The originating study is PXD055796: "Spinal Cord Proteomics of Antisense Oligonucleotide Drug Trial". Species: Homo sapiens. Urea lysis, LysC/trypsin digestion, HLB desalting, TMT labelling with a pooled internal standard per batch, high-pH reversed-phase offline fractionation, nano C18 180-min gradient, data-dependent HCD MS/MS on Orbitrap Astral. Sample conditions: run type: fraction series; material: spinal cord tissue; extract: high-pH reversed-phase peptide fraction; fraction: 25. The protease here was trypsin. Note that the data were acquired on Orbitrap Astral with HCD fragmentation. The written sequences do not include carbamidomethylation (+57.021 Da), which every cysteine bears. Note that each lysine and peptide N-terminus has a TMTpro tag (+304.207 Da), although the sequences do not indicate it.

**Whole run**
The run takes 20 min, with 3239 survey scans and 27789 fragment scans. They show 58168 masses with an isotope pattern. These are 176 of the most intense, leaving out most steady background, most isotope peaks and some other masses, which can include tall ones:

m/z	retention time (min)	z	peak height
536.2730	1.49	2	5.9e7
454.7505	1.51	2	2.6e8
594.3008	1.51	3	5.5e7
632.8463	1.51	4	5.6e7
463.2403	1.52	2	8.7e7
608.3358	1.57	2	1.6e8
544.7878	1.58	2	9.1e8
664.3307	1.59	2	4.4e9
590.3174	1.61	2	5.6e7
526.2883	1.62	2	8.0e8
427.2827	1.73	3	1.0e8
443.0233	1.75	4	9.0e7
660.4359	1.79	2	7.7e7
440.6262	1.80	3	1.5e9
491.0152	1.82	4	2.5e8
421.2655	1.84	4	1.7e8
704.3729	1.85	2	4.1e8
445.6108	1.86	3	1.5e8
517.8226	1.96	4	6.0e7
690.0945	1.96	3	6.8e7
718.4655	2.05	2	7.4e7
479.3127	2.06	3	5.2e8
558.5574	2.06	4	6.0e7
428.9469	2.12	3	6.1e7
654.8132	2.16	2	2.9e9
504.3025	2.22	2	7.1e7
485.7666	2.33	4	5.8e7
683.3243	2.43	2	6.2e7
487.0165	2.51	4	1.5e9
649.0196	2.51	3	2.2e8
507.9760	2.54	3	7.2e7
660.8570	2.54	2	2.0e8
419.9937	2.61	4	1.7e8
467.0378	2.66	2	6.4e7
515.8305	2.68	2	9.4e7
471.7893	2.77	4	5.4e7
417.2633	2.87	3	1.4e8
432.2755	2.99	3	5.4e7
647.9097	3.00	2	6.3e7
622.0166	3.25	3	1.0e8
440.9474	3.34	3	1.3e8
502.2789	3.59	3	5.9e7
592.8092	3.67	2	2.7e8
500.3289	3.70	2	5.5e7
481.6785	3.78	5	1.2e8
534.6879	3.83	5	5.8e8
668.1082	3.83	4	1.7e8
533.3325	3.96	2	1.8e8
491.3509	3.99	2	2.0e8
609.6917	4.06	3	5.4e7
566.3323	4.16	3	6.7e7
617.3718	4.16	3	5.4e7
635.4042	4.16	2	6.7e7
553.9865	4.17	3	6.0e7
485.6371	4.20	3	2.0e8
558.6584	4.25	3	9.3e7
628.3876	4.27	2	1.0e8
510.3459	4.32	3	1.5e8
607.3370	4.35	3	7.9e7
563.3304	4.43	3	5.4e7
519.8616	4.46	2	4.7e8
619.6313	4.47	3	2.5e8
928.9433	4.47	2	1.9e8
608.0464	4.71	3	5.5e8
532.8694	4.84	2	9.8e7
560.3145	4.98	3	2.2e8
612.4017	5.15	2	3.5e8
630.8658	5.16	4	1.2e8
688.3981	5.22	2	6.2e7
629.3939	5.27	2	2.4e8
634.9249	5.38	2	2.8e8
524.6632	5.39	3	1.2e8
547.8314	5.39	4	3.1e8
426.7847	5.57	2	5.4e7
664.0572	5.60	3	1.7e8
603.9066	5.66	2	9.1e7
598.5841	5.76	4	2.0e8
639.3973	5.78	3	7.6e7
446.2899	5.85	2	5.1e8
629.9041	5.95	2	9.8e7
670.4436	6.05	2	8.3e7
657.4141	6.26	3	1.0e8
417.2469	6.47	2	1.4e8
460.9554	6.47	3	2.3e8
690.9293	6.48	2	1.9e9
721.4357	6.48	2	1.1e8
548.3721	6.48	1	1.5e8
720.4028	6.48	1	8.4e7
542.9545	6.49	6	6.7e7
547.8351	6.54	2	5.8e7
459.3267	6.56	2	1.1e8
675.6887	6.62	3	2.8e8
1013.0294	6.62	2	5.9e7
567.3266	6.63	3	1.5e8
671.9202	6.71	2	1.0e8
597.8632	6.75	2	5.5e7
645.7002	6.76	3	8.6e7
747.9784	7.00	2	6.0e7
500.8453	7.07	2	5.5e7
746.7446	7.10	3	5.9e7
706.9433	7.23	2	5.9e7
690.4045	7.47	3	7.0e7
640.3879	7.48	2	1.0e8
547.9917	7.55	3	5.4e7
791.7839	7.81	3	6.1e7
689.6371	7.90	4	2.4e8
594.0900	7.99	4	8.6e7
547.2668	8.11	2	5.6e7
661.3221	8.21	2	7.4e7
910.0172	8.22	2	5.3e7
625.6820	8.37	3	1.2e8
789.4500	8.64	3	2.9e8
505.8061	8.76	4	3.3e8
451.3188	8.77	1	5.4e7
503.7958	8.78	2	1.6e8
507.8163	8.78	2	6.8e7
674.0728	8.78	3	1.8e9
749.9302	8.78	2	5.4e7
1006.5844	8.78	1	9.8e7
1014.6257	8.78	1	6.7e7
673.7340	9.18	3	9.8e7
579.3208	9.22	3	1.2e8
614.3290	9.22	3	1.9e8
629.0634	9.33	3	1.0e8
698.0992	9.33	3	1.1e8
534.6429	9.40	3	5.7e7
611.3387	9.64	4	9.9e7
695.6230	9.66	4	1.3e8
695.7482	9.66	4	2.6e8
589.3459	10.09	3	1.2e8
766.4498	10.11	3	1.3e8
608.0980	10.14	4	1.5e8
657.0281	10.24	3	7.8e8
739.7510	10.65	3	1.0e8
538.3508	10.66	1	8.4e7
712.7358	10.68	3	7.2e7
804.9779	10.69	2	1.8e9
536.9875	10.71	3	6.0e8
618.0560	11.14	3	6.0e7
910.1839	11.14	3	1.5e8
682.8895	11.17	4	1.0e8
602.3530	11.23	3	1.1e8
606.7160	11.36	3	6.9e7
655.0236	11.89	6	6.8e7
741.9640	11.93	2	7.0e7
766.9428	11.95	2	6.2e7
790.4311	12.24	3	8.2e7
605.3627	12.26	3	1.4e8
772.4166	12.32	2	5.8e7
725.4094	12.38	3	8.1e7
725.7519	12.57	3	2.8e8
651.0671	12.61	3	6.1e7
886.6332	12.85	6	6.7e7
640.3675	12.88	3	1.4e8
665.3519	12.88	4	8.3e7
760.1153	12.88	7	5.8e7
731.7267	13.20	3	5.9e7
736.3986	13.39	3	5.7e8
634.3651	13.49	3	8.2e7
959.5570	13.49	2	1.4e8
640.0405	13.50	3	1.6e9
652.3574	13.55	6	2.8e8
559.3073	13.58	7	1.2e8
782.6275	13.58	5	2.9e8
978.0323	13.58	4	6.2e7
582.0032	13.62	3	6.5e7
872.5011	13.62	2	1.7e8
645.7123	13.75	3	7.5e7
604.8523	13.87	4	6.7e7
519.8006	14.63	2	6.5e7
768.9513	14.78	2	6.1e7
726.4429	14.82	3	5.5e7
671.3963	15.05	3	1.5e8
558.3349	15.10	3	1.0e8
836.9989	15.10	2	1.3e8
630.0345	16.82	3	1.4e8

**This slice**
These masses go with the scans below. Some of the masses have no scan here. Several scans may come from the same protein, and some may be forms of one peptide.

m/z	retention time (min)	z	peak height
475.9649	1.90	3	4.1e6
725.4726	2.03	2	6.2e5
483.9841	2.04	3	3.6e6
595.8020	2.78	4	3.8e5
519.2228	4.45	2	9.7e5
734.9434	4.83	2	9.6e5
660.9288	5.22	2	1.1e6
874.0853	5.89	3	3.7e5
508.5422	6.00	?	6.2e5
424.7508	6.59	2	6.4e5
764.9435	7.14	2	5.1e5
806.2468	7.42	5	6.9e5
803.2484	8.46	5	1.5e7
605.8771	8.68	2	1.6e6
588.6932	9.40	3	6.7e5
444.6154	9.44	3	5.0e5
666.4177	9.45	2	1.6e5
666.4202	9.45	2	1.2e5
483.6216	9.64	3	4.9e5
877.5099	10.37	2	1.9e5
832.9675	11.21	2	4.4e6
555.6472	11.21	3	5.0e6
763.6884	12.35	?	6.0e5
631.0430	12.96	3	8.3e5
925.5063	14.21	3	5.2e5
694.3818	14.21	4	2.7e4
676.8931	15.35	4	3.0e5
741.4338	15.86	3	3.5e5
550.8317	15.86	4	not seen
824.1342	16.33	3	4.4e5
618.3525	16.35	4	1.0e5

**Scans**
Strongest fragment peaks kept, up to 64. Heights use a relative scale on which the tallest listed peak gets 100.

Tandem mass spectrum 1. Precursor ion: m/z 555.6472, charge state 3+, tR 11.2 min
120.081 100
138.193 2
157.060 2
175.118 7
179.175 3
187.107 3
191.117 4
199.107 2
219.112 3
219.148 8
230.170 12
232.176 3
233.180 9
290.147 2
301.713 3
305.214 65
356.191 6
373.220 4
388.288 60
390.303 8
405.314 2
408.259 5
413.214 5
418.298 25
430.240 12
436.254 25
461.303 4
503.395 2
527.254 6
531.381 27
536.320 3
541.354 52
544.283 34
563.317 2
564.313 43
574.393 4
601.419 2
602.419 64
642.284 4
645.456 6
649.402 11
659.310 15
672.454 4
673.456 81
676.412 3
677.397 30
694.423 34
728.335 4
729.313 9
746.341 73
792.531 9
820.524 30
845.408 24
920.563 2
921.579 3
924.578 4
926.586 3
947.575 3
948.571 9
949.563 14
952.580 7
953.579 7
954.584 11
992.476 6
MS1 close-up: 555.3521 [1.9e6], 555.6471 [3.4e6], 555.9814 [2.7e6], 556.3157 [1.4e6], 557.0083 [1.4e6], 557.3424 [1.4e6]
Ions assigned: 175.12 (y1), 373.22 (y3), 430.24 (y4), 544.28 (y5), 659.31 (y6), 746.34 (y7), 845.41 (y8), 992.48 (y9), 418.30 (b1), 531.38 (b2), 602.42 (b3), 673.46 (b4), 820.52 (b5), 356.19 (y3-NH3), 413.21 (y4-NH3), 527.25 (y5-NH3), 642.28 (y6-NH3), 728.34 (y7-H2O), 729.31 (y7-NH3), 390.30 (a1), 645.46 (a4), 792.53 (a5), 187.11 (int(VS)), 191.12 (int(AF-CO)), 199.11 (int(PT)), 219.11 (int(AF)), 290.15 (int(AAF)), 120.08 (imm. F), 305.21 (cleaved tag)
Suggested sequence: LLAAFVSDNGPTR (prob. 0.99)

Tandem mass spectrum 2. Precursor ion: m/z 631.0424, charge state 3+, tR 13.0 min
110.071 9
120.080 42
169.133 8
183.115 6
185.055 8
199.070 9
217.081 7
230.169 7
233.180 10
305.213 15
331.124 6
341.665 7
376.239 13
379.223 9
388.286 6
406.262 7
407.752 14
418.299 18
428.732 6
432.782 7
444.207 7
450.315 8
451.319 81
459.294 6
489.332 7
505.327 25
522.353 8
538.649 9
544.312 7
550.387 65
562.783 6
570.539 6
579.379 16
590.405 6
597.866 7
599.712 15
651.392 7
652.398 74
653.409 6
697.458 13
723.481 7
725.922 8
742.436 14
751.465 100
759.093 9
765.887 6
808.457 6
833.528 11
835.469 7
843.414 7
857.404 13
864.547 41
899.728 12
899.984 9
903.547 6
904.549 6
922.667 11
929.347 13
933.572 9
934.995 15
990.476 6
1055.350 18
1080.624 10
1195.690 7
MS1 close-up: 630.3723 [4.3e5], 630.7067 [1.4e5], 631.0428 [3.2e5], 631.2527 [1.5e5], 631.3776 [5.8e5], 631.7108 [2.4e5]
Ions assigned: 451.32 (y1), 550.39 (y2), 697.46 (y3), 406.26 (b1), 505.33 (b2), 652.40 (b3), 751.47 (b4), 864.55 (b5), 1080.62 (b7), 933.57 (b6-H2O), 199.07 (int(SE-H2O)), 217.08 (int(SE)), 331.12 (int(SEN)), 444.21 (int(LSEN)), 459.29 (int(VFVL)), 120.08 (imm. F), 305.21 (cleaved tag)
Suggested sequence: TVFVLSENFVK (prob. 0.99)

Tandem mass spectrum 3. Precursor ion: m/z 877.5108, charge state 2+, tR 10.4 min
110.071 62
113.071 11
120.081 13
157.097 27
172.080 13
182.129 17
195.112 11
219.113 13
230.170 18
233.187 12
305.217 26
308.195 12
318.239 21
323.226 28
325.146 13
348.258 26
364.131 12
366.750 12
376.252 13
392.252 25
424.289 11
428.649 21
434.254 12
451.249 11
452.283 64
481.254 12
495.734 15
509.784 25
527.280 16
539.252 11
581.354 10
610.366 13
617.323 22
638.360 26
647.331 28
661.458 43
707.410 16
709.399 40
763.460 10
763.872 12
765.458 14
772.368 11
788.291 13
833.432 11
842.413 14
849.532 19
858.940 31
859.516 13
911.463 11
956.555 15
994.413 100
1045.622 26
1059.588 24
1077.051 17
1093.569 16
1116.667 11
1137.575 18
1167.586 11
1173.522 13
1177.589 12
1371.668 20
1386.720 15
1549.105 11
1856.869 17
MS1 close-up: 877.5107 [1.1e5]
Ions assigned: 661.46 (y3), 1045.62 (y7), 1116.67 (y8), 452.28 (b1), 638.36 (b2), 709.40 (b3), 1093.57 (b7), 424.29 (a1), 610.37 (a2), 120.08 (imm. F), 305.22 (cleaved tag)
Suggested sequence: FWAPESAPLK (prob. 0.50)

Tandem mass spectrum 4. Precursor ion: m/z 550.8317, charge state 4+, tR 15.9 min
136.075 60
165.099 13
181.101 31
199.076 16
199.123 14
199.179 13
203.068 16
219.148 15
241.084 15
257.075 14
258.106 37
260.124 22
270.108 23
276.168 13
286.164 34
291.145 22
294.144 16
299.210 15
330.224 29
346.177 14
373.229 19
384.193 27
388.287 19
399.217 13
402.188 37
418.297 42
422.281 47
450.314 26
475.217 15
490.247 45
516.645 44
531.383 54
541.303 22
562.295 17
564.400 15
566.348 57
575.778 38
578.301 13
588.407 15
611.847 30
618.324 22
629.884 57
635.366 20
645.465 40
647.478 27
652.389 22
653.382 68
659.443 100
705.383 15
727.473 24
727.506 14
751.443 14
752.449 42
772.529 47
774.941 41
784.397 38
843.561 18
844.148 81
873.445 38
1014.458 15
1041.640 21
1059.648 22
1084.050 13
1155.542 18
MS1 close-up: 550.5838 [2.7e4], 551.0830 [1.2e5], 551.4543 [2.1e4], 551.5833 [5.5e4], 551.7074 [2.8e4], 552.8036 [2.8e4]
Ions assigned: 566.35 (y2), 653.38 (y3), 752.45 (y4), 418.30 (b1), 531.38 (b2), 659.44 (b3), 772.53 (b4), 843.56 (b5), 1059.65 (b7), 635.37 (y3-H2O), 1041.64 (b7-H2O), 136.08 (imm. Y)
Suggested sequence: ILQIAESYLIVSDK (prob. 0.99)

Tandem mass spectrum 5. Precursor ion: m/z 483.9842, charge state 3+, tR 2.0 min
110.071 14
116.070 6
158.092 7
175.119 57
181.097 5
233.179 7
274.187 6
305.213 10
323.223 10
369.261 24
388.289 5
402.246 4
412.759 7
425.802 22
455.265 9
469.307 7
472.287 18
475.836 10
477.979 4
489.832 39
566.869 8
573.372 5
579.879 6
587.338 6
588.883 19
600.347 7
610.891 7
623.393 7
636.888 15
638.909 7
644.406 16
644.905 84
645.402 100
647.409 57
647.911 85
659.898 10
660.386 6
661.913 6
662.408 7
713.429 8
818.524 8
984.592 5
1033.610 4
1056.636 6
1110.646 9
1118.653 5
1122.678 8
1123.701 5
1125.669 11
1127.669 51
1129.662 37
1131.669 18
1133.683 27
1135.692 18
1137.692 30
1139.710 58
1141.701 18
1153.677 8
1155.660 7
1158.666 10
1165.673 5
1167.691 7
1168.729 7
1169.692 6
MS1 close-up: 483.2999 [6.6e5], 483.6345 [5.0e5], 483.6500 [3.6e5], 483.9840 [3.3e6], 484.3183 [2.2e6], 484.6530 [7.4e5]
Ions assigned: 175.12 (y1), 274.19 (y2), 472.29 (y4), 600.35 (y5), 713.43 (y6), 369.26 (b1 2+), 425.80 (b2 2+), 489.83 (b3 2+), 588.88 (b5 2+), 158.09 (y1-NH3), 455.27 (y4-NH3), 579.88 (b5-H2O 2+), 477.98 (precursor-H2O 3+), 305.21 (cleaved tag)
Suggested sequence: KLQPTVR (prob. 0.98)

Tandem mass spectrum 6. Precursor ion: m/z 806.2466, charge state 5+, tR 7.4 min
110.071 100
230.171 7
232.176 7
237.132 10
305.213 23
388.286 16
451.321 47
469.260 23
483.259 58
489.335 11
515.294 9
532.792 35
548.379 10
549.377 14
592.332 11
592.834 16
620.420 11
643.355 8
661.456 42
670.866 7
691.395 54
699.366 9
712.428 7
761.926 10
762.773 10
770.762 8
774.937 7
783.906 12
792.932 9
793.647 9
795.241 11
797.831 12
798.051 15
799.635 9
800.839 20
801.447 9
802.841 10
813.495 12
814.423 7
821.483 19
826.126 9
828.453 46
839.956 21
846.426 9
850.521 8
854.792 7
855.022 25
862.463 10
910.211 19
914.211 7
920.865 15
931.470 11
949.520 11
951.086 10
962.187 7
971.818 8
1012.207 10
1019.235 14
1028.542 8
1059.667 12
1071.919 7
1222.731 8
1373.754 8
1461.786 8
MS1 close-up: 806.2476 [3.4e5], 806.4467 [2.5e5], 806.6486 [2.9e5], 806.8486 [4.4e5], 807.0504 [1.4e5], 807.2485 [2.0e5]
Ions assigned: 451.32 (y1), 661.46 (y3), 821.48 (y4), 515.29 (y6 2+), 592.33 (y8 2+), 489.34 (b2), 691.40 (b4), 828.45 (b5), 483.26 (b6 2+), 532.79 (b7 2+), 670.87 (b9 2+), 814.42 (b12 2+), 762.77 (b15 3+), 802.84 (precursor-NH3 5+), 237.13 (int(HV)), 110.07 (imm. H), 305.21 (cleaved tag), 592.83 (y8 2+ isotope)
Suggested sequence: ALSDHHVYLEGTLLKPNM(ox)VTPGHACPIK (prob. 0.90)

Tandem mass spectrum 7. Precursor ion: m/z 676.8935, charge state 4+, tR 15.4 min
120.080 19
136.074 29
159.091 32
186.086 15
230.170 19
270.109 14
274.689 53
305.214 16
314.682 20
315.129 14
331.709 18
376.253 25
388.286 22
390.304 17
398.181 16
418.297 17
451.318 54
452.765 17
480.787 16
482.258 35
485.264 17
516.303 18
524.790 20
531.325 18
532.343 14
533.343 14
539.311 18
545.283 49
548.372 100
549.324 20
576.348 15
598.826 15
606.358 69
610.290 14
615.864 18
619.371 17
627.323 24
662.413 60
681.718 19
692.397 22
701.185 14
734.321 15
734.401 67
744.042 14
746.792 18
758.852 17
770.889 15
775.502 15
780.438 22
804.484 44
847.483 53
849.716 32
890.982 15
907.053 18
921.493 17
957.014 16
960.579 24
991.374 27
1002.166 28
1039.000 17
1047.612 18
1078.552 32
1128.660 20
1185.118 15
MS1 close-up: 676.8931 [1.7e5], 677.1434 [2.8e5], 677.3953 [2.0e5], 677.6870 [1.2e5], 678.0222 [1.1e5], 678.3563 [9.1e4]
Ions assigned: 451.32 (y1), 548.37 (y2), 274.69 (y2 2+), 662.41 (y3), 331.71 (y3 2+), 775.50 (y4), 532.34 (b2), 619.37 (b3), 734.40 (b4), 847.48 (b5), 960.58 (b6), 1047.61 (b7), 1128.66 (b8-H2O), 921.49 (b14-NH3 2+), 957.01 (b15-NH3 2+), 315.13 (int(AN(deam)Q)), 305.21 (cleaved tag)
Suggested sequence: QVSDLISVLREAN(deam)QAINPK (prob. 0.70); else QVSDLISVLREANQ(deam)AINPK (prob. 0.15); else QVSDLISVLREANQAINPK picked at isotope +1 (prob. 0.05)
Deamidation and a 13C precursor both add about 1 Da.

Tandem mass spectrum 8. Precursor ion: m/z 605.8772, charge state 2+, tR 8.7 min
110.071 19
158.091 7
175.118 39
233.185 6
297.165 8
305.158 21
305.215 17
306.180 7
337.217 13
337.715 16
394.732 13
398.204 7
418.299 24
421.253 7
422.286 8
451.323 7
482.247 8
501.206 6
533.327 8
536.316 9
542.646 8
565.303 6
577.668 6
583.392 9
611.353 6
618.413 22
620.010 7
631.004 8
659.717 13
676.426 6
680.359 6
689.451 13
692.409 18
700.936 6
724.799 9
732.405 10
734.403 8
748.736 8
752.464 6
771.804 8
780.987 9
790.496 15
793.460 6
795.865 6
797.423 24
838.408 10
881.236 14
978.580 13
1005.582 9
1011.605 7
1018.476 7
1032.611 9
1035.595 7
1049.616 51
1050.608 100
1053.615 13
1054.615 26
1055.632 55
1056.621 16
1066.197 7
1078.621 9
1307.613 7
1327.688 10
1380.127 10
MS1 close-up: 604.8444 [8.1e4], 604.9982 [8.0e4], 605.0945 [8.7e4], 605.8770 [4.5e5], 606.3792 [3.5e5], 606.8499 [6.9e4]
Ions assigned: 175.12 (y1), 421.25 (y3), 692.41 (y6), 793.46 (y7), 418.30 (b1), 618.41 (b3), 689.45 (b4), 790.50 (b5), 158.09 (y1-NH3), 305.16 (y2-NH3), 305.22 (cleaved tag)
Suggested sequence: LTVATVFR (prob. 0.99)

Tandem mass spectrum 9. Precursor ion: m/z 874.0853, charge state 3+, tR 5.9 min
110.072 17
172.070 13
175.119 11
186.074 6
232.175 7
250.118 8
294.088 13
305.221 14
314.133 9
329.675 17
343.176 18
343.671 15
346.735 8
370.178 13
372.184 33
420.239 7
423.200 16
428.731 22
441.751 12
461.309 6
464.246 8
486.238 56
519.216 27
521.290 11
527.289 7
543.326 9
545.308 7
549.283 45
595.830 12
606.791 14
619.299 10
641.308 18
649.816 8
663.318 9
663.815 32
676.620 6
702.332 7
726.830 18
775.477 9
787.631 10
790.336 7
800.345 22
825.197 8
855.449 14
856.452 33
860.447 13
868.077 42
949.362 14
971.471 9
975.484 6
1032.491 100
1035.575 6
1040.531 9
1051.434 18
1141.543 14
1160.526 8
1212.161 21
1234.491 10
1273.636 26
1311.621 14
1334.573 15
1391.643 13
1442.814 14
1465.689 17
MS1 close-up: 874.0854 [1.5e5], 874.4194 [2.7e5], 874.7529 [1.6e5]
Ions assigned: 175.12 (y1), 545.31 (y4), 860.45 (y7), 975.48 (y8), 1032.49 (y9), 1465.69 (y13), 420.24 (b1), 549.28 (b2), 343.67 (b3 2+), 372.18 (b4 2+), 856.45 (b5), 428.73 (b5 2+), 971.47 (b6), 486.24 (b6 2+), 606.79 (b9 2+), 663.82 (b10 2+), 527.29 (y4-H2O), 1391.64 (y12-NH3), 521.29 (a2), 868.08 (precursor-H2O 3+), 172.07 (int(GN)), 423.20 (int(HGID)), 519.22 (int(PSGNY)), 110.07 (imm. H)
Suggested sequence: DEHGIDPSGNYVGDSDLQLER (prob. 0.99)

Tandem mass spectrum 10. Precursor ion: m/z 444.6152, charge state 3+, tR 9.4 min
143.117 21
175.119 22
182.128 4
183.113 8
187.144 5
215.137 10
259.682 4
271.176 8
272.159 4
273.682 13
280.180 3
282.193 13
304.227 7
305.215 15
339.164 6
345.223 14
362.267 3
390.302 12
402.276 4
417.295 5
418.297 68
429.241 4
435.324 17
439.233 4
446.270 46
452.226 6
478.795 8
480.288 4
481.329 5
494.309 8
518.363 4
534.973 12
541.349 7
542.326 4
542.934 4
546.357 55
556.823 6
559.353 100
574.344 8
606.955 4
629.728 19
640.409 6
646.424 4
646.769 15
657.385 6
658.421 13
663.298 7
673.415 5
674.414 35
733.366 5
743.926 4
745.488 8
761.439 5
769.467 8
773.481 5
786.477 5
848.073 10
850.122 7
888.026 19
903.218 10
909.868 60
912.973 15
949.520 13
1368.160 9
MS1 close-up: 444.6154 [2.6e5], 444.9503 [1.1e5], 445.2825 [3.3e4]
Ions assigned: 175.12 (y1), 345.22 (y3), 446.27 (y4), 559.35 (y5), 280.18 (y5 2+), 658.42 (y6), 786.48 (y7), 418.30 (b1), 546.36 (b2), 674.41 (b3), 773.48 (b4), 271.18 (y2-NH3), 429.24 (y4-NH3), 541.35 (y5-H2O), 542.33 (y5-NH3), 640.41 (y6-H2O), 657.39 (b3-NH3), 390.30 (a1), 518.36 (a2), 646.42 (a3), 745.49 (a4), 187.14 (int(LT-CO)), 215.14 (int(LT)), 272.16 (int(LTG)), 305.22 (cleaved tag)
Suggested sequence: LQQVLTGLR (prob. 0.99)

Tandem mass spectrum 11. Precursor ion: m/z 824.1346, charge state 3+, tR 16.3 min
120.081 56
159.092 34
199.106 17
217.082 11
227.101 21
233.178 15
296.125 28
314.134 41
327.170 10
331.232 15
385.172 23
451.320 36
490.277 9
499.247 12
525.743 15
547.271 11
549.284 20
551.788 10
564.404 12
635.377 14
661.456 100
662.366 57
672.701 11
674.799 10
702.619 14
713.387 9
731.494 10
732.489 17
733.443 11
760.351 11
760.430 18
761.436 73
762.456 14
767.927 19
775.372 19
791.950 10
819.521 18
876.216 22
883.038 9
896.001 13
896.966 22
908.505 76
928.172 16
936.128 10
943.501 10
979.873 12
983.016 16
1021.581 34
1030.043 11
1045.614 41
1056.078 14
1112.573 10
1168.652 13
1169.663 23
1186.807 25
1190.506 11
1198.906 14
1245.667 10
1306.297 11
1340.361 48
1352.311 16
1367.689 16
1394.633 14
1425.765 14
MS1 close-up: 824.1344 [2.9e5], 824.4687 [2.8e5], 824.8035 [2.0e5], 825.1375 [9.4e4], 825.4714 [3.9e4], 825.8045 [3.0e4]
Ions assigned: 451.32 (y1), 564.40 (y2), 661.46 (y3), 331.23 (y3 2+), 732.49 (y4), 819.52 (y5), 1045.61 (y7), 549.28 (b2), 662.37 (b3), 761.44 (b4), 908.51 (b5), 1021.58 (b6), 1168.65 (b7), 1425.77 (b9), 896.00 (y13-H2O 2+), 733.44 (a4), 199.11 (int(PE-CO)), 217.08 (int(ES)), 227.10 (int(PE)), 296.13 (int(PES-H2O)), 314.13 (int(PES)), 385.17 (int(APES)), 120.08 (imm. F), 159.09 (imm. W)
Suggested sequence: EDLVFIFWAPESAPLK (prob. 0.99)

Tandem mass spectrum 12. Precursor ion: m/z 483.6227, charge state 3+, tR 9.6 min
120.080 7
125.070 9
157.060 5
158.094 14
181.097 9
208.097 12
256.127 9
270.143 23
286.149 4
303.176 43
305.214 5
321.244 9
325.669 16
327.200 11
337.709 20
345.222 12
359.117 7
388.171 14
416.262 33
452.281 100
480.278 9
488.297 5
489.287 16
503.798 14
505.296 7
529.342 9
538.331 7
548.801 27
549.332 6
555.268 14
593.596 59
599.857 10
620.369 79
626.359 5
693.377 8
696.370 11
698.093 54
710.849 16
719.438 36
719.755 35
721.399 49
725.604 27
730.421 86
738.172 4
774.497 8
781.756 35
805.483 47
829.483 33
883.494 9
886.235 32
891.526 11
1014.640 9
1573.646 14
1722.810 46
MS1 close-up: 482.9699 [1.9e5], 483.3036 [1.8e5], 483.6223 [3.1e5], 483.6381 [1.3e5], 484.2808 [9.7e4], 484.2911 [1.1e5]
Ions assigned: 303.18 (y2), 416.26 (y3), 529.34 (y4), 730.42 (y6), 829.48 (y7), 452.28 (b1), 549.33 (b2), 620.37 (b3), 719.44 (b4), 158.09 (y1-NH3), 286.15 (y2-NH3), 883.49 (y8-NH3), 120.08 (imm. F), 305.21 (cleaved tag)
Suggested sequence: FPAVNSLIQR (prob. 0.99)

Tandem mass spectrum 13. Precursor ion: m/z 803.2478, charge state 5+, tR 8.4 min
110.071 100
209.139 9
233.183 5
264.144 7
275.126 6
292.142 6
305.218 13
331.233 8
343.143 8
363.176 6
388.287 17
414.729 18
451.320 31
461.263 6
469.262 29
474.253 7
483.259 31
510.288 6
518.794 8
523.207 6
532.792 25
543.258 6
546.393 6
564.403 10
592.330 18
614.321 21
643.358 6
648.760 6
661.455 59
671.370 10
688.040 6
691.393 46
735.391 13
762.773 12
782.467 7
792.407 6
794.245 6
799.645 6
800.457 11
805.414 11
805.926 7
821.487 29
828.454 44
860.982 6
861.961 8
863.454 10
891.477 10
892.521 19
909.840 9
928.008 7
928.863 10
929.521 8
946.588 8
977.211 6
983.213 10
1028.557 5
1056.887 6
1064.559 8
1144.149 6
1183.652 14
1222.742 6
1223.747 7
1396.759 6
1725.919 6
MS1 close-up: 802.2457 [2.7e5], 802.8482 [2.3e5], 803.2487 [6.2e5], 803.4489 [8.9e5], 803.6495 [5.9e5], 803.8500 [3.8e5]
Ions assigned: 451.32 (y1), 564.40 (y2), 661.46 (y3), 331.23 (y3 2+), 821.49 (y4), 892.52 (y5), 1183.65 (y8), 592.33 (y8 2+), 1725.92 (y13), 863.45 (y13 2+), 928.86 (y20 3+), 983.21 (y21 3+), 691.39 (b4), 828.45 (b5), 414.73 (b5 2+), 483.26 (b6 2+), 532.79 (b7 2+), 614.32 (b8 2+), 735.39 (b10 2+), 762.77 (b15 3+), 909.84 (b19 3+), 546.39 (y2-H2O), 805.93 (y12-H2O 2+), 474.25 (b6-H2O 2+), 805.41 (b12-H2O 2+), 861.96 (b13-H2O 2+), 800.46 (a5), 799.65 (precursor-NH3 5+), 275.13 (int(HH)), 292.14 (int(PGH)), 343.14 (int(PNM)), 363.18 (int(PGHA)), 523.21 (int(PGHAC)), 543.26 (int(PNMVT)), 110.07 (imm. H)
Suggested sequence: ALSDHHVYLEGTLLKPNMVTPGHACPIK picked at isotope +1 (prob. 0.99)

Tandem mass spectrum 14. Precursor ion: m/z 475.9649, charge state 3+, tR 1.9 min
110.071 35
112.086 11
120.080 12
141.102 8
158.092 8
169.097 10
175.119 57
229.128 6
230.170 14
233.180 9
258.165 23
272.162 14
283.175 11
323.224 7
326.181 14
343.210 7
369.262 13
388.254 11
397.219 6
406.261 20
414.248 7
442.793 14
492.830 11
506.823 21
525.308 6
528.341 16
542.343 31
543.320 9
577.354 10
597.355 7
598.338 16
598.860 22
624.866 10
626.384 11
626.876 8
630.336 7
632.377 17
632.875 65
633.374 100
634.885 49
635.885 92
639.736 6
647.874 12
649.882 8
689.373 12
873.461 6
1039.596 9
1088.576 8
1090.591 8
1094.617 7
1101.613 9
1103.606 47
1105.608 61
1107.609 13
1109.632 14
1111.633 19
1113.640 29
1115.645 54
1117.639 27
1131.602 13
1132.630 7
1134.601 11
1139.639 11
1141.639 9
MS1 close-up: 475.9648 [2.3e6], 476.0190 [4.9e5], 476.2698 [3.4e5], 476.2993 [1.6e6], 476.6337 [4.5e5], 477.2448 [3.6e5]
Ions assigned: 175.12 (y1), 343.21 (y3), 414.25 (y4), 689.37 (y6), 369.26 (b1 2+), 442.79 (b2 2+), 506.82 (b3 2+), 542.34 (b4 2+), 626.38 (b6 2+), 158.09 (y1-NH3), 229.13 (y2-NH3), 326.18 (y3-NH3), 397.22 (y4-NH3), 112.09 (imm. R-NH3), 120.08 (imm. F)
Suggested sequence: KFQAPAR (prob. 0.98)

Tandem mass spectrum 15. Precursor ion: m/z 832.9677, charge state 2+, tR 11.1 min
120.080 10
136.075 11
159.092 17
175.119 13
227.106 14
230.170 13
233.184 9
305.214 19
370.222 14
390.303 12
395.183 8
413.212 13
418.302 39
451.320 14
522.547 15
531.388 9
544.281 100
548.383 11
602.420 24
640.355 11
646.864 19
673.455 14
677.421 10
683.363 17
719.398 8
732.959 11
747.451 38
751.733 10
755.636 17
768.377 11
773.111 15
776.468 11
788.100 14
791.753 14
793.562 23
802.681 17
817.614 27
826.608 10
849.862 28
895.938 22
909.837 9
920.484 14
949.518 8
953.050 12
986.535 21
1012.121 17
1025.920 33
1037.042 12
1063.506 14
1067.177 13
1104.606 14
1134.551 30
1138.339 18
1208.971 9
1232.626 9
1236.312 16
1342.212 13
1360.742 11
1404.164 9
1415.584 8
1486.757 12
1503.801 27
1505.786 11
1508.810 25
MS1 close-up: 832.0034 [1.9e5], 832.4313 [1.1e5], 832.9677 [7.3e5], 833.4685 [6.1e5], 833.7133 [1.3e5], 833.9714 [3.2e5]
Same neutral mass as scan 1, at another charge and at about the same time. The peaks in common include that scan's b1, b2, b3, b4, y1 and y5.
Ions assigned: 175.12 (y1), 544.28 (y5), 1063.51 (y10), 1134.55 (y11), 418.30 (b1), 531.39 (b2), 602.42 (b3), 673.46 (b4), 413.21 (y4-NH3), 390.30 (a1), 120.08 (imm. F), 305.21 (cleaved tag)
Suggested sequence: LLAAFVSDNGPTR (prob. 0.99)

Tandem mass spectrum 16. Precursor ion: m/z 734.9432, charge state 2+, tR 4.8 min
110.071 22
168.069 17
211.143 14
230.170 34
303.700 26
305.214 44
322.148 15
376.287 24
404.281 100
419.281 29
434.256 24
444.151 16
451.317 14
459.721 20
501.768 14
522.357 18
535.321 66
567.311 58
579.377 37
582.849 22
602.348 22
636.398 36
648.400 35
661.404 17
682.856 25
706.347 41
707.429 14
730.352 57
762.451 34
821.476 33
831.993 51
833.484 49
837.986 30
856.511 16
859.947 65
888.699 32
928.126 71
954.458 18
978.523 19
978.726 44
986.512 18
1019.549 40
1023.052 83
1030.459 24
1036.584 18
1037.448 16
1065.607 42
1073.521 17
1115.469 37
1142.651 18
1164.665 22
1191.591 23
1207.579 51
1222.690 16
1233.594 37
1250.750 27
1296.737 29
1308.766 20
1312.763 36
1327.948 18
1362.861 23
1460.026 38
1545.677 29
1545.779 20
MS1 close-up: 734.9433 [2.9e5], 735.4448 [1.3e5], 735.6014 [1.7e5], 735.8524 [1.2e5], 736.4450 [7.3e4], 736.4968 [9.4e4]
Ions assigned: 451.32 (y1), 579.38 (y2), 636.40 (y3), 707.43 (y4), 821.48 (y5), 1065.61 (y7), 404.28 (b1), 535.32 (b2), 648.40 (b3), 762.45 (b4), 833.48 (b5), 376.29 (a1), 305.21 (cleaved tag)
Suggested sequence: VMLNAGQK (prob. 0.99)

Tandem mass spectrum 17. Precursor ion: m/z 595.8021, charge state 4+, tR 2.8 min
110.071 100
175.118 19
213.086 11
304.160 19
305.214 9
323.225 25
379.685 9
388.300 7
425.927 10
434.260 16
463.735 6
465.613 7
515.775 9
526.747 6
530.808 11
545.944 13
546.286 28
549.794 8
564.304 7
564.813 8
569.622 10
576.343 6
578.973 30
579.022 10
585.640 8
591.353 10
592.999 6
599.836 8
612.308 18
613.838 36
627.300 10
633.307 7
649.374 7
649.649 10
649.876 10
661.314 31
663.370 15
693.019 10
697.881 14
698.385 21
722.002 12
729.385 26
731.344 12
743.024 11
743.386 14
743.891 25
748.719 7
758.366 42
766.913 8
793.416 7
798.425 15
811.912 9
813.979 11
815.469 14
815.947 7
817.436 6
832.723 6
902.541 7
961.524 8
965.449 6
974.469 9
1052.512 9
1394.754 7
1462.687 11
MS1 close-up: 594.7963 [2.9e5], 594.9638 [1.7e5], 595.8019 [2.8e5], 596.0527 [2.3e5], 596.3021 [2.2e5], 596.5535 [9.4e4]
Ions assigned: 175.12 (y1), 304.16 (y2), 546.29 (y4), 661.31 (y5), 758.37 (y6), 379.69 (y6 2+), 627.30 (y10 2+), 649.65 (y16 3+), 434.26 (b1), 515.78 (b6 2+), 564.30 (b7 2+), 613.84 (b8 2+), 663.37 (b9 2+), 743.39 (b10 2+), 811.91 (b11 2+), 612.31 (b13 3+), 693.02 (b15 3+), 731.34 (y12-H2O 2+), 965.45 (y16-NH3 2+), 213.09 (int(PD)), 110.07 (imm. H), 305.21 (cleaved tag), 743.89 (b10 2+ isotope)
Suggested sequence: EPVDREPVVCHPDLEER (prob. 0.99)

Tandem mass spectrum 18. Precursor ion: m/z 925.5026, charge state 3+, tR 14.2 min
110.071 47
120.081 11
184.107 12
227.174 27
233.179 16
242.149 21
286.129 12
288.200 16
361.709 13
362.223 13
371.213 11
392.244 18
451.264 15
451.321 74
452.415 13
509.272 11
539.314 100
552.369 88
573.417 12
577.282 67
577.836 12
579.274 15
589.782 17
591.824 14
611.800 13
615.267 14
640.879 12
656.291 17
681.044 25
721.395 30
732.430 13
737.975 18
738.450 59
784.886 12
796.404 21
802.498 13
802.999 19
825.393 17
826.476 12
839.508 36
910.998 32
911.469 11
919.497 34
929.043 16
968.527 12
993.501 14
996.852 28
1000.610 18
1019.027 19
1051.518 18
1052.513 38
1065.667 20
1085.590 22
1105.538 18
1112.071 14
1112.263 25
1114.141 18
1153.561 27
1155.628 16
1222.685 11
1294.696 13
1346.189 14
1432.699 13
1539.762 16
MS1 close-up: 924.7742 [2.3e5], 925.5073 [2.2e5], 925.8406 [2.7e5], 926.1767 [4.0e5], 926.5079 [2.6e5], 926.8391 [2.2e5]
Ions assigned: 451.32 (y1), 552.37 (y2), 738.45 (y3), 839.51 (y4), 1065.67 (y6), 392.24 (b1), 539.31 (b2), 796.40 (b4), 1052.51 (b6), 1153.56 (b7), 1539.76 (b11), 919.50 (precursor-H2O 3+), 242.15 (int(AGI)), 120.08 (imm. F)
Suggested sequence: SFPCQQTSLDAGILITWTK (prob. 0.99)

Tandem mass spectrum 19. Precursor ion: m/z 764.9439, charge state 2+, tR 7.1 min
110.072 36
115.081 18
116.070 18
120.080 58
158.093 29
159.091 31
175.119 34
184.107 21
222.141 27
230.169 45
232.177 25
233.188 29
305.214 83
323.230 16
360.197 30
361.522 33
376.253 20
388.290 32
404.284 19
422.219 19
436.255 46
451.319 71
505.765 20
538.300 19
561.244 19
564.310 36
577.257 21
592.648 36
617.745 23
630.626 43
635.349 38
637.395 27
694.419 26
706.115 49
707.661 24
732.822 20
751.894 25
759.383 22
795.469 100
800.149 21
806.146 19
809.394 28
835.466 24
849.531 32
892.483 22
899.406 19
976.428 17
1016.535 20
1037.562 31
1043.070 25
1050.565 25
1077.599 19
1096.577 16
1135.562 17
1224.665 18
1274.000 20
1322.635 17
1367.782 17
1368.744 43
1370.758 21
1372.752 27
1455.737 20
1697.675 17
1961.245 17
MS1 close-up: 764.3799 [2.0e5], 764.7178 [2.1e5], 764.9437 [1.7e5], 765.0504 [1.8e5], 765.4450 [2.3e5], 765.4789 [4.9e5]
Ions assigned: 451.32 (y1), 637.40 (y2), 694.42 (y3), 404.28 (b1), 564.31 (b2), 835.47 (b5), 892.48 (b6), 159.09 (imm. W), 305.21 (cleaved tag)
Suggested sequence: VCGTLGWK (prob. 0.70)

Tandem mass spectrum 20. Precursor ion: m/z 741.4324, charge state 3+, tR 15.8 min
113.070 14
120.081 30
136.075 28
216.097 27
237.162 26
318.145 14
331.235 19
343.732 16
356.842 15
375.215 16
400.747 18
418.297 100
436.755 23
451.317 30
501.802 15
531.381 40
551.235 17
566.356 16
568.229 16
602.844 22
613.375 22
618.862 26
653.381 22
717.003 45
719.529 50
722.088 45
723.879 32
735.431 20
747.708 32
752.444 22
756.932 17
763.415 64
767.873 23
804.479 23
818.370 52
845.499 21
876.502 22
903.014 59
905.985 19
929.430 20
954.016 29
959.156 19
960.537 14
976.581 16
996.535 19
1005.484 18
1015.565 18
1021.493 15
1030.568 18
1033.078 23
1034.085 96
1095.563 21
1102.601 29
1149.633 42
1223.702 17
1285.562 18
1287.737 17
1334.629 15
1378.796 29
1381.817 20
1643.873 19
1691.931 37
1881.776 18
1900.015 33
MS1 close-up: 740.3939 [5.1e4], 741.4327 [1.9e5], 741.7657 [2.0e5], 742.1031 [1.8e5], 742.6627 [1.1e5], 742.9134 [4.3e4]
Ions assigned: no assignments
Suggested sequence: none found

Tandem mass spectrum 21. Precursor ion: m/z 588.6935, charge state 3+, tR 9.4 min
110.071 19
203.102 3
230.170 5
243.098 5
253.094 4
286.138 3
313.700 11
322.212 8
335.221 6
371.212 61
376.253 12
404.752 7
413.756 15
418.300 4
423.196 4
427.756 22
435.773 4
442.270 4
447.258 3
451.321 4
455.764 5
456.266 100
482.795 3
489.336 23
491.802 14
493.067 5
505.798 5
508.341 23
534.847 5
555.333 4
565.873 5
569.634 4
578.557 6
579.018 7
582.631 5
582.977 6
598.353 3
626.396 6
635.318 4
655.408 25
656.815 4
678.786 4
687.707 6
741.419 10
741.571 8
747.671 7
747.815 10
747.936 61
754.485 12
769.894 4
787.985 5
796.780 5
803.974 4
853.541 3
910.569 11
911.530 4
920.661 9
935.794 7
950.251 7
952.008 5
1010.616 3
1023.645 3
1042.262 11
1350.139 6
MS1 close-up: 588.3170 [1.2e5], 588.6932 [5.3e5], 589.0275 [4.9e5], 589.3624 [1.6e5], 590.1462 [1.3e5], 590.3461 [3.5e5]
Ions assigned: 451.32 (y1), 508.34 (y2), 655.41 (y3), 754.49 (y4), 853.54 (y5), 910.57 (y6), 1023.65 (y7), 376.25 (b1), 489.34 (b2), 626.40 (b3), 313.70 (b3 2+), 741.42 (b4), 371.21 (b4 2+), 427.76 (b5 2+), 911.53 (b6), 456.27 (b6 2+), 505.80 (b7 2+), 555.33 (b8 2+), 447.26 (b6-H2O 2+), 253.09 (int(HD)), 286.14 (int(DLG)), 423.20 (int(HDLG)), 110.07 (imm. H)
Suggested sequence: AIHDLGVVFGK (prob. 0.99)

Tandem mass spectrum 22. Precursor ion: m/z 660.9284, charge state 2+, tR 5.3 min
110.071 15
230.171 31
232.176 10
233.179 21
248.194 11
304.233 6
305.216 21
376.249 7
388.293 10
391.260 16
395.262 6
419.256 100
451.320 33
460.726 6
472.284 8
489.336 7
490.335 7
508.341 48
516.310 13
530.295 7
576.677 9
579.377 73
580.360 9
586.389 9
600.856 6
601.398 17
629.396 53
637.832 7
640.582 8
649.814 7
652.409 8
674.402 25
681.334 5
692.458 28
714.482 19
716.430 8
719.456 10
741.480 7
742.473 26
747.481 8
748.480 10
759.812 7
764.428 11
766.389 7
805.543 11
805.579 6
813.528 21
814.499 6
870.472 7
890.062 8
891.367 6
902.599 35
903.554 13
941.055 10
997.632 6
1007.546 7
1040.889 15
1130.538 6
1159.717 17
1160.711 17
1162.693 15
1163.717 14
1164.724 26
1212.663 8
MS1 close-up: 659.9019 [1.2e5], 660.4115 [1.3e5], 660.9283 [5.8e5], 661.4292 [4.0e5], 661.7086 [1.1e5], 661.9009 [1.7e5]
Ions assigned: 451.32 (y1), 508.34 (y2), 579.38 (y3), 692.46 (y4), 805.54 (y5), 902.60 (y6), 419.26 (b1), 516.31 (b2), 629.40 (b3), 742.47 (b4), 391.26 (a1), 601.40 (a3), 714.48 (a4), 652.41 (precursor-NH3 2+), 395.26 (int(PLIA)), 305.22 (cleaved tag)
Suggested sequence: NPLIAGK (prob. 0.99)

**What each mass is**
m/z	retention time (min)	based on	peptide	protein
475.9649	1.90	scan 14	KFQAPAR	LIMA1
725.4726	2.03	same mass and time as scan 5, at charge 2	KLQPTVR	MAPK8 (or a close relative)
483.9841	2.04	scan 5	KLQPTVR	MAPK8 (or a close relative)
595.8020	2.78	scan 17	EPVDREPVVCHPDLEER	ASPSCR1
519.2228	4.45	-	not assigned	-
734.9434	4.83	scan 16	VMLNAGQK	TNS1
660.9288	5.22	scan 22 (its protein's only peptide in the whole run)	NPLIAGK	SNRPD2 (rests on one peptide)
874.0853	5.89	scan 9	DEHGIDPSGNYVGDSDLQLER	TUBB3
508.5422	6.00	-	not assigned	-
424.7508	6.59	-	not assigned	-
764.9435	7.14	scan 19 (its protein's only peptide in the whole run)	VCGTLGWK (uncertain)	PMFBP1, if the peptide is right (rests on one peptide)
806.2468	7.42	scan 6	ALSDHHVYLEGTLLKPNM(ox)VTPGHACPIK	ALDOC
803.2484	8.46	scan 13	ALSDHHVYLEGTLLKPNMVTPGHACPIK picked at isotope +1	ALDOC
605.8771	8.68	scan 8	LTVATVFR	TUBB3 (or a close relative)
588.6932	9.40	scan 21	AIHDLGVVFGK	TNS1
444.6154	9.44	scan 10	LQQVLTGLR	TBCD
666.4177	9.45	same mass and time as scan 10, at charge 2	LQQVLTGLR	TBCD
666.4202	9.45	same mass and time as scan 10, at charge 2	LQQVLTGLR	TBCD
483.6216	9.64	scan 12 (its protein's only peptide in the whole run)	FPAVNSLIQR	GOSR1 (rests on one peptide)
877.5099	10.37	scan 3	FWAPESAPLK (only a guess)	CFL1 (or a close relative), if the peptide is right
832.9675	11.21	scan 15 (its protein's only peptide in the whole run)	LLAAFVSDNGPTR	CARNS1 (rests on one peptide)
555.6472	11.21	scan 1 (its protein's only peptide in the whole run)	LLAAFVSDNGPTR	CARNS1 (rests on one peptide)
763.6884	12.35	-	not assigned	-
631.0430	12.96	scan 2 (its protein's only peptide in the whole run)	TVFVLSENFVK	TLR2 (rests on one peptide)
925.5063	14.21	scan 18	SFPCQQTSLDAGILITWTK	HK1
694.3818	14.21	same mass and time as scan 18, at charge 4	SFPCQQTSLDAGILITWTK	HK1
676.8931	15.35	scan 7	QVSDLISVLREAN(deam)QAINPK (uncertain)	DDX5
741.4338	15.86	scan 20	not assigned	-
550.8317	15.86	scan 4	ILQIAESYLIVSDK	TBCD
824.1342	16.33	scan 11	EDLVFIFWAPESAPLK	CFL1 (or a close relative)
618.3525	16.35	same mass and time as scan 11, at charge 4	EDLVFIFWAPESAPLK	CFL1 (or a close relative)

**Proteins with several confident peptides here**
- Scans 4 and 10: 2 peptides of Tubulin-specific chaperone D (TBCD, Q9BTW9). These scans cover residues 189-202 and 791-799 of its 1192 residues.
- Scans 8 and 9: 2 peptides of Tubulin beta-3 chain (TUBB3, Q13509). These scans cover residues 26-46 and 311-318 of its 450 residues. 1 of the peptides could also come from a close relative.
- Scans 16 and 21: 2 peptides of Tensin-1 (TNS1, Q9HBL0). These scans cover residues 397-407 and 1831-1838 of its 1839 residues.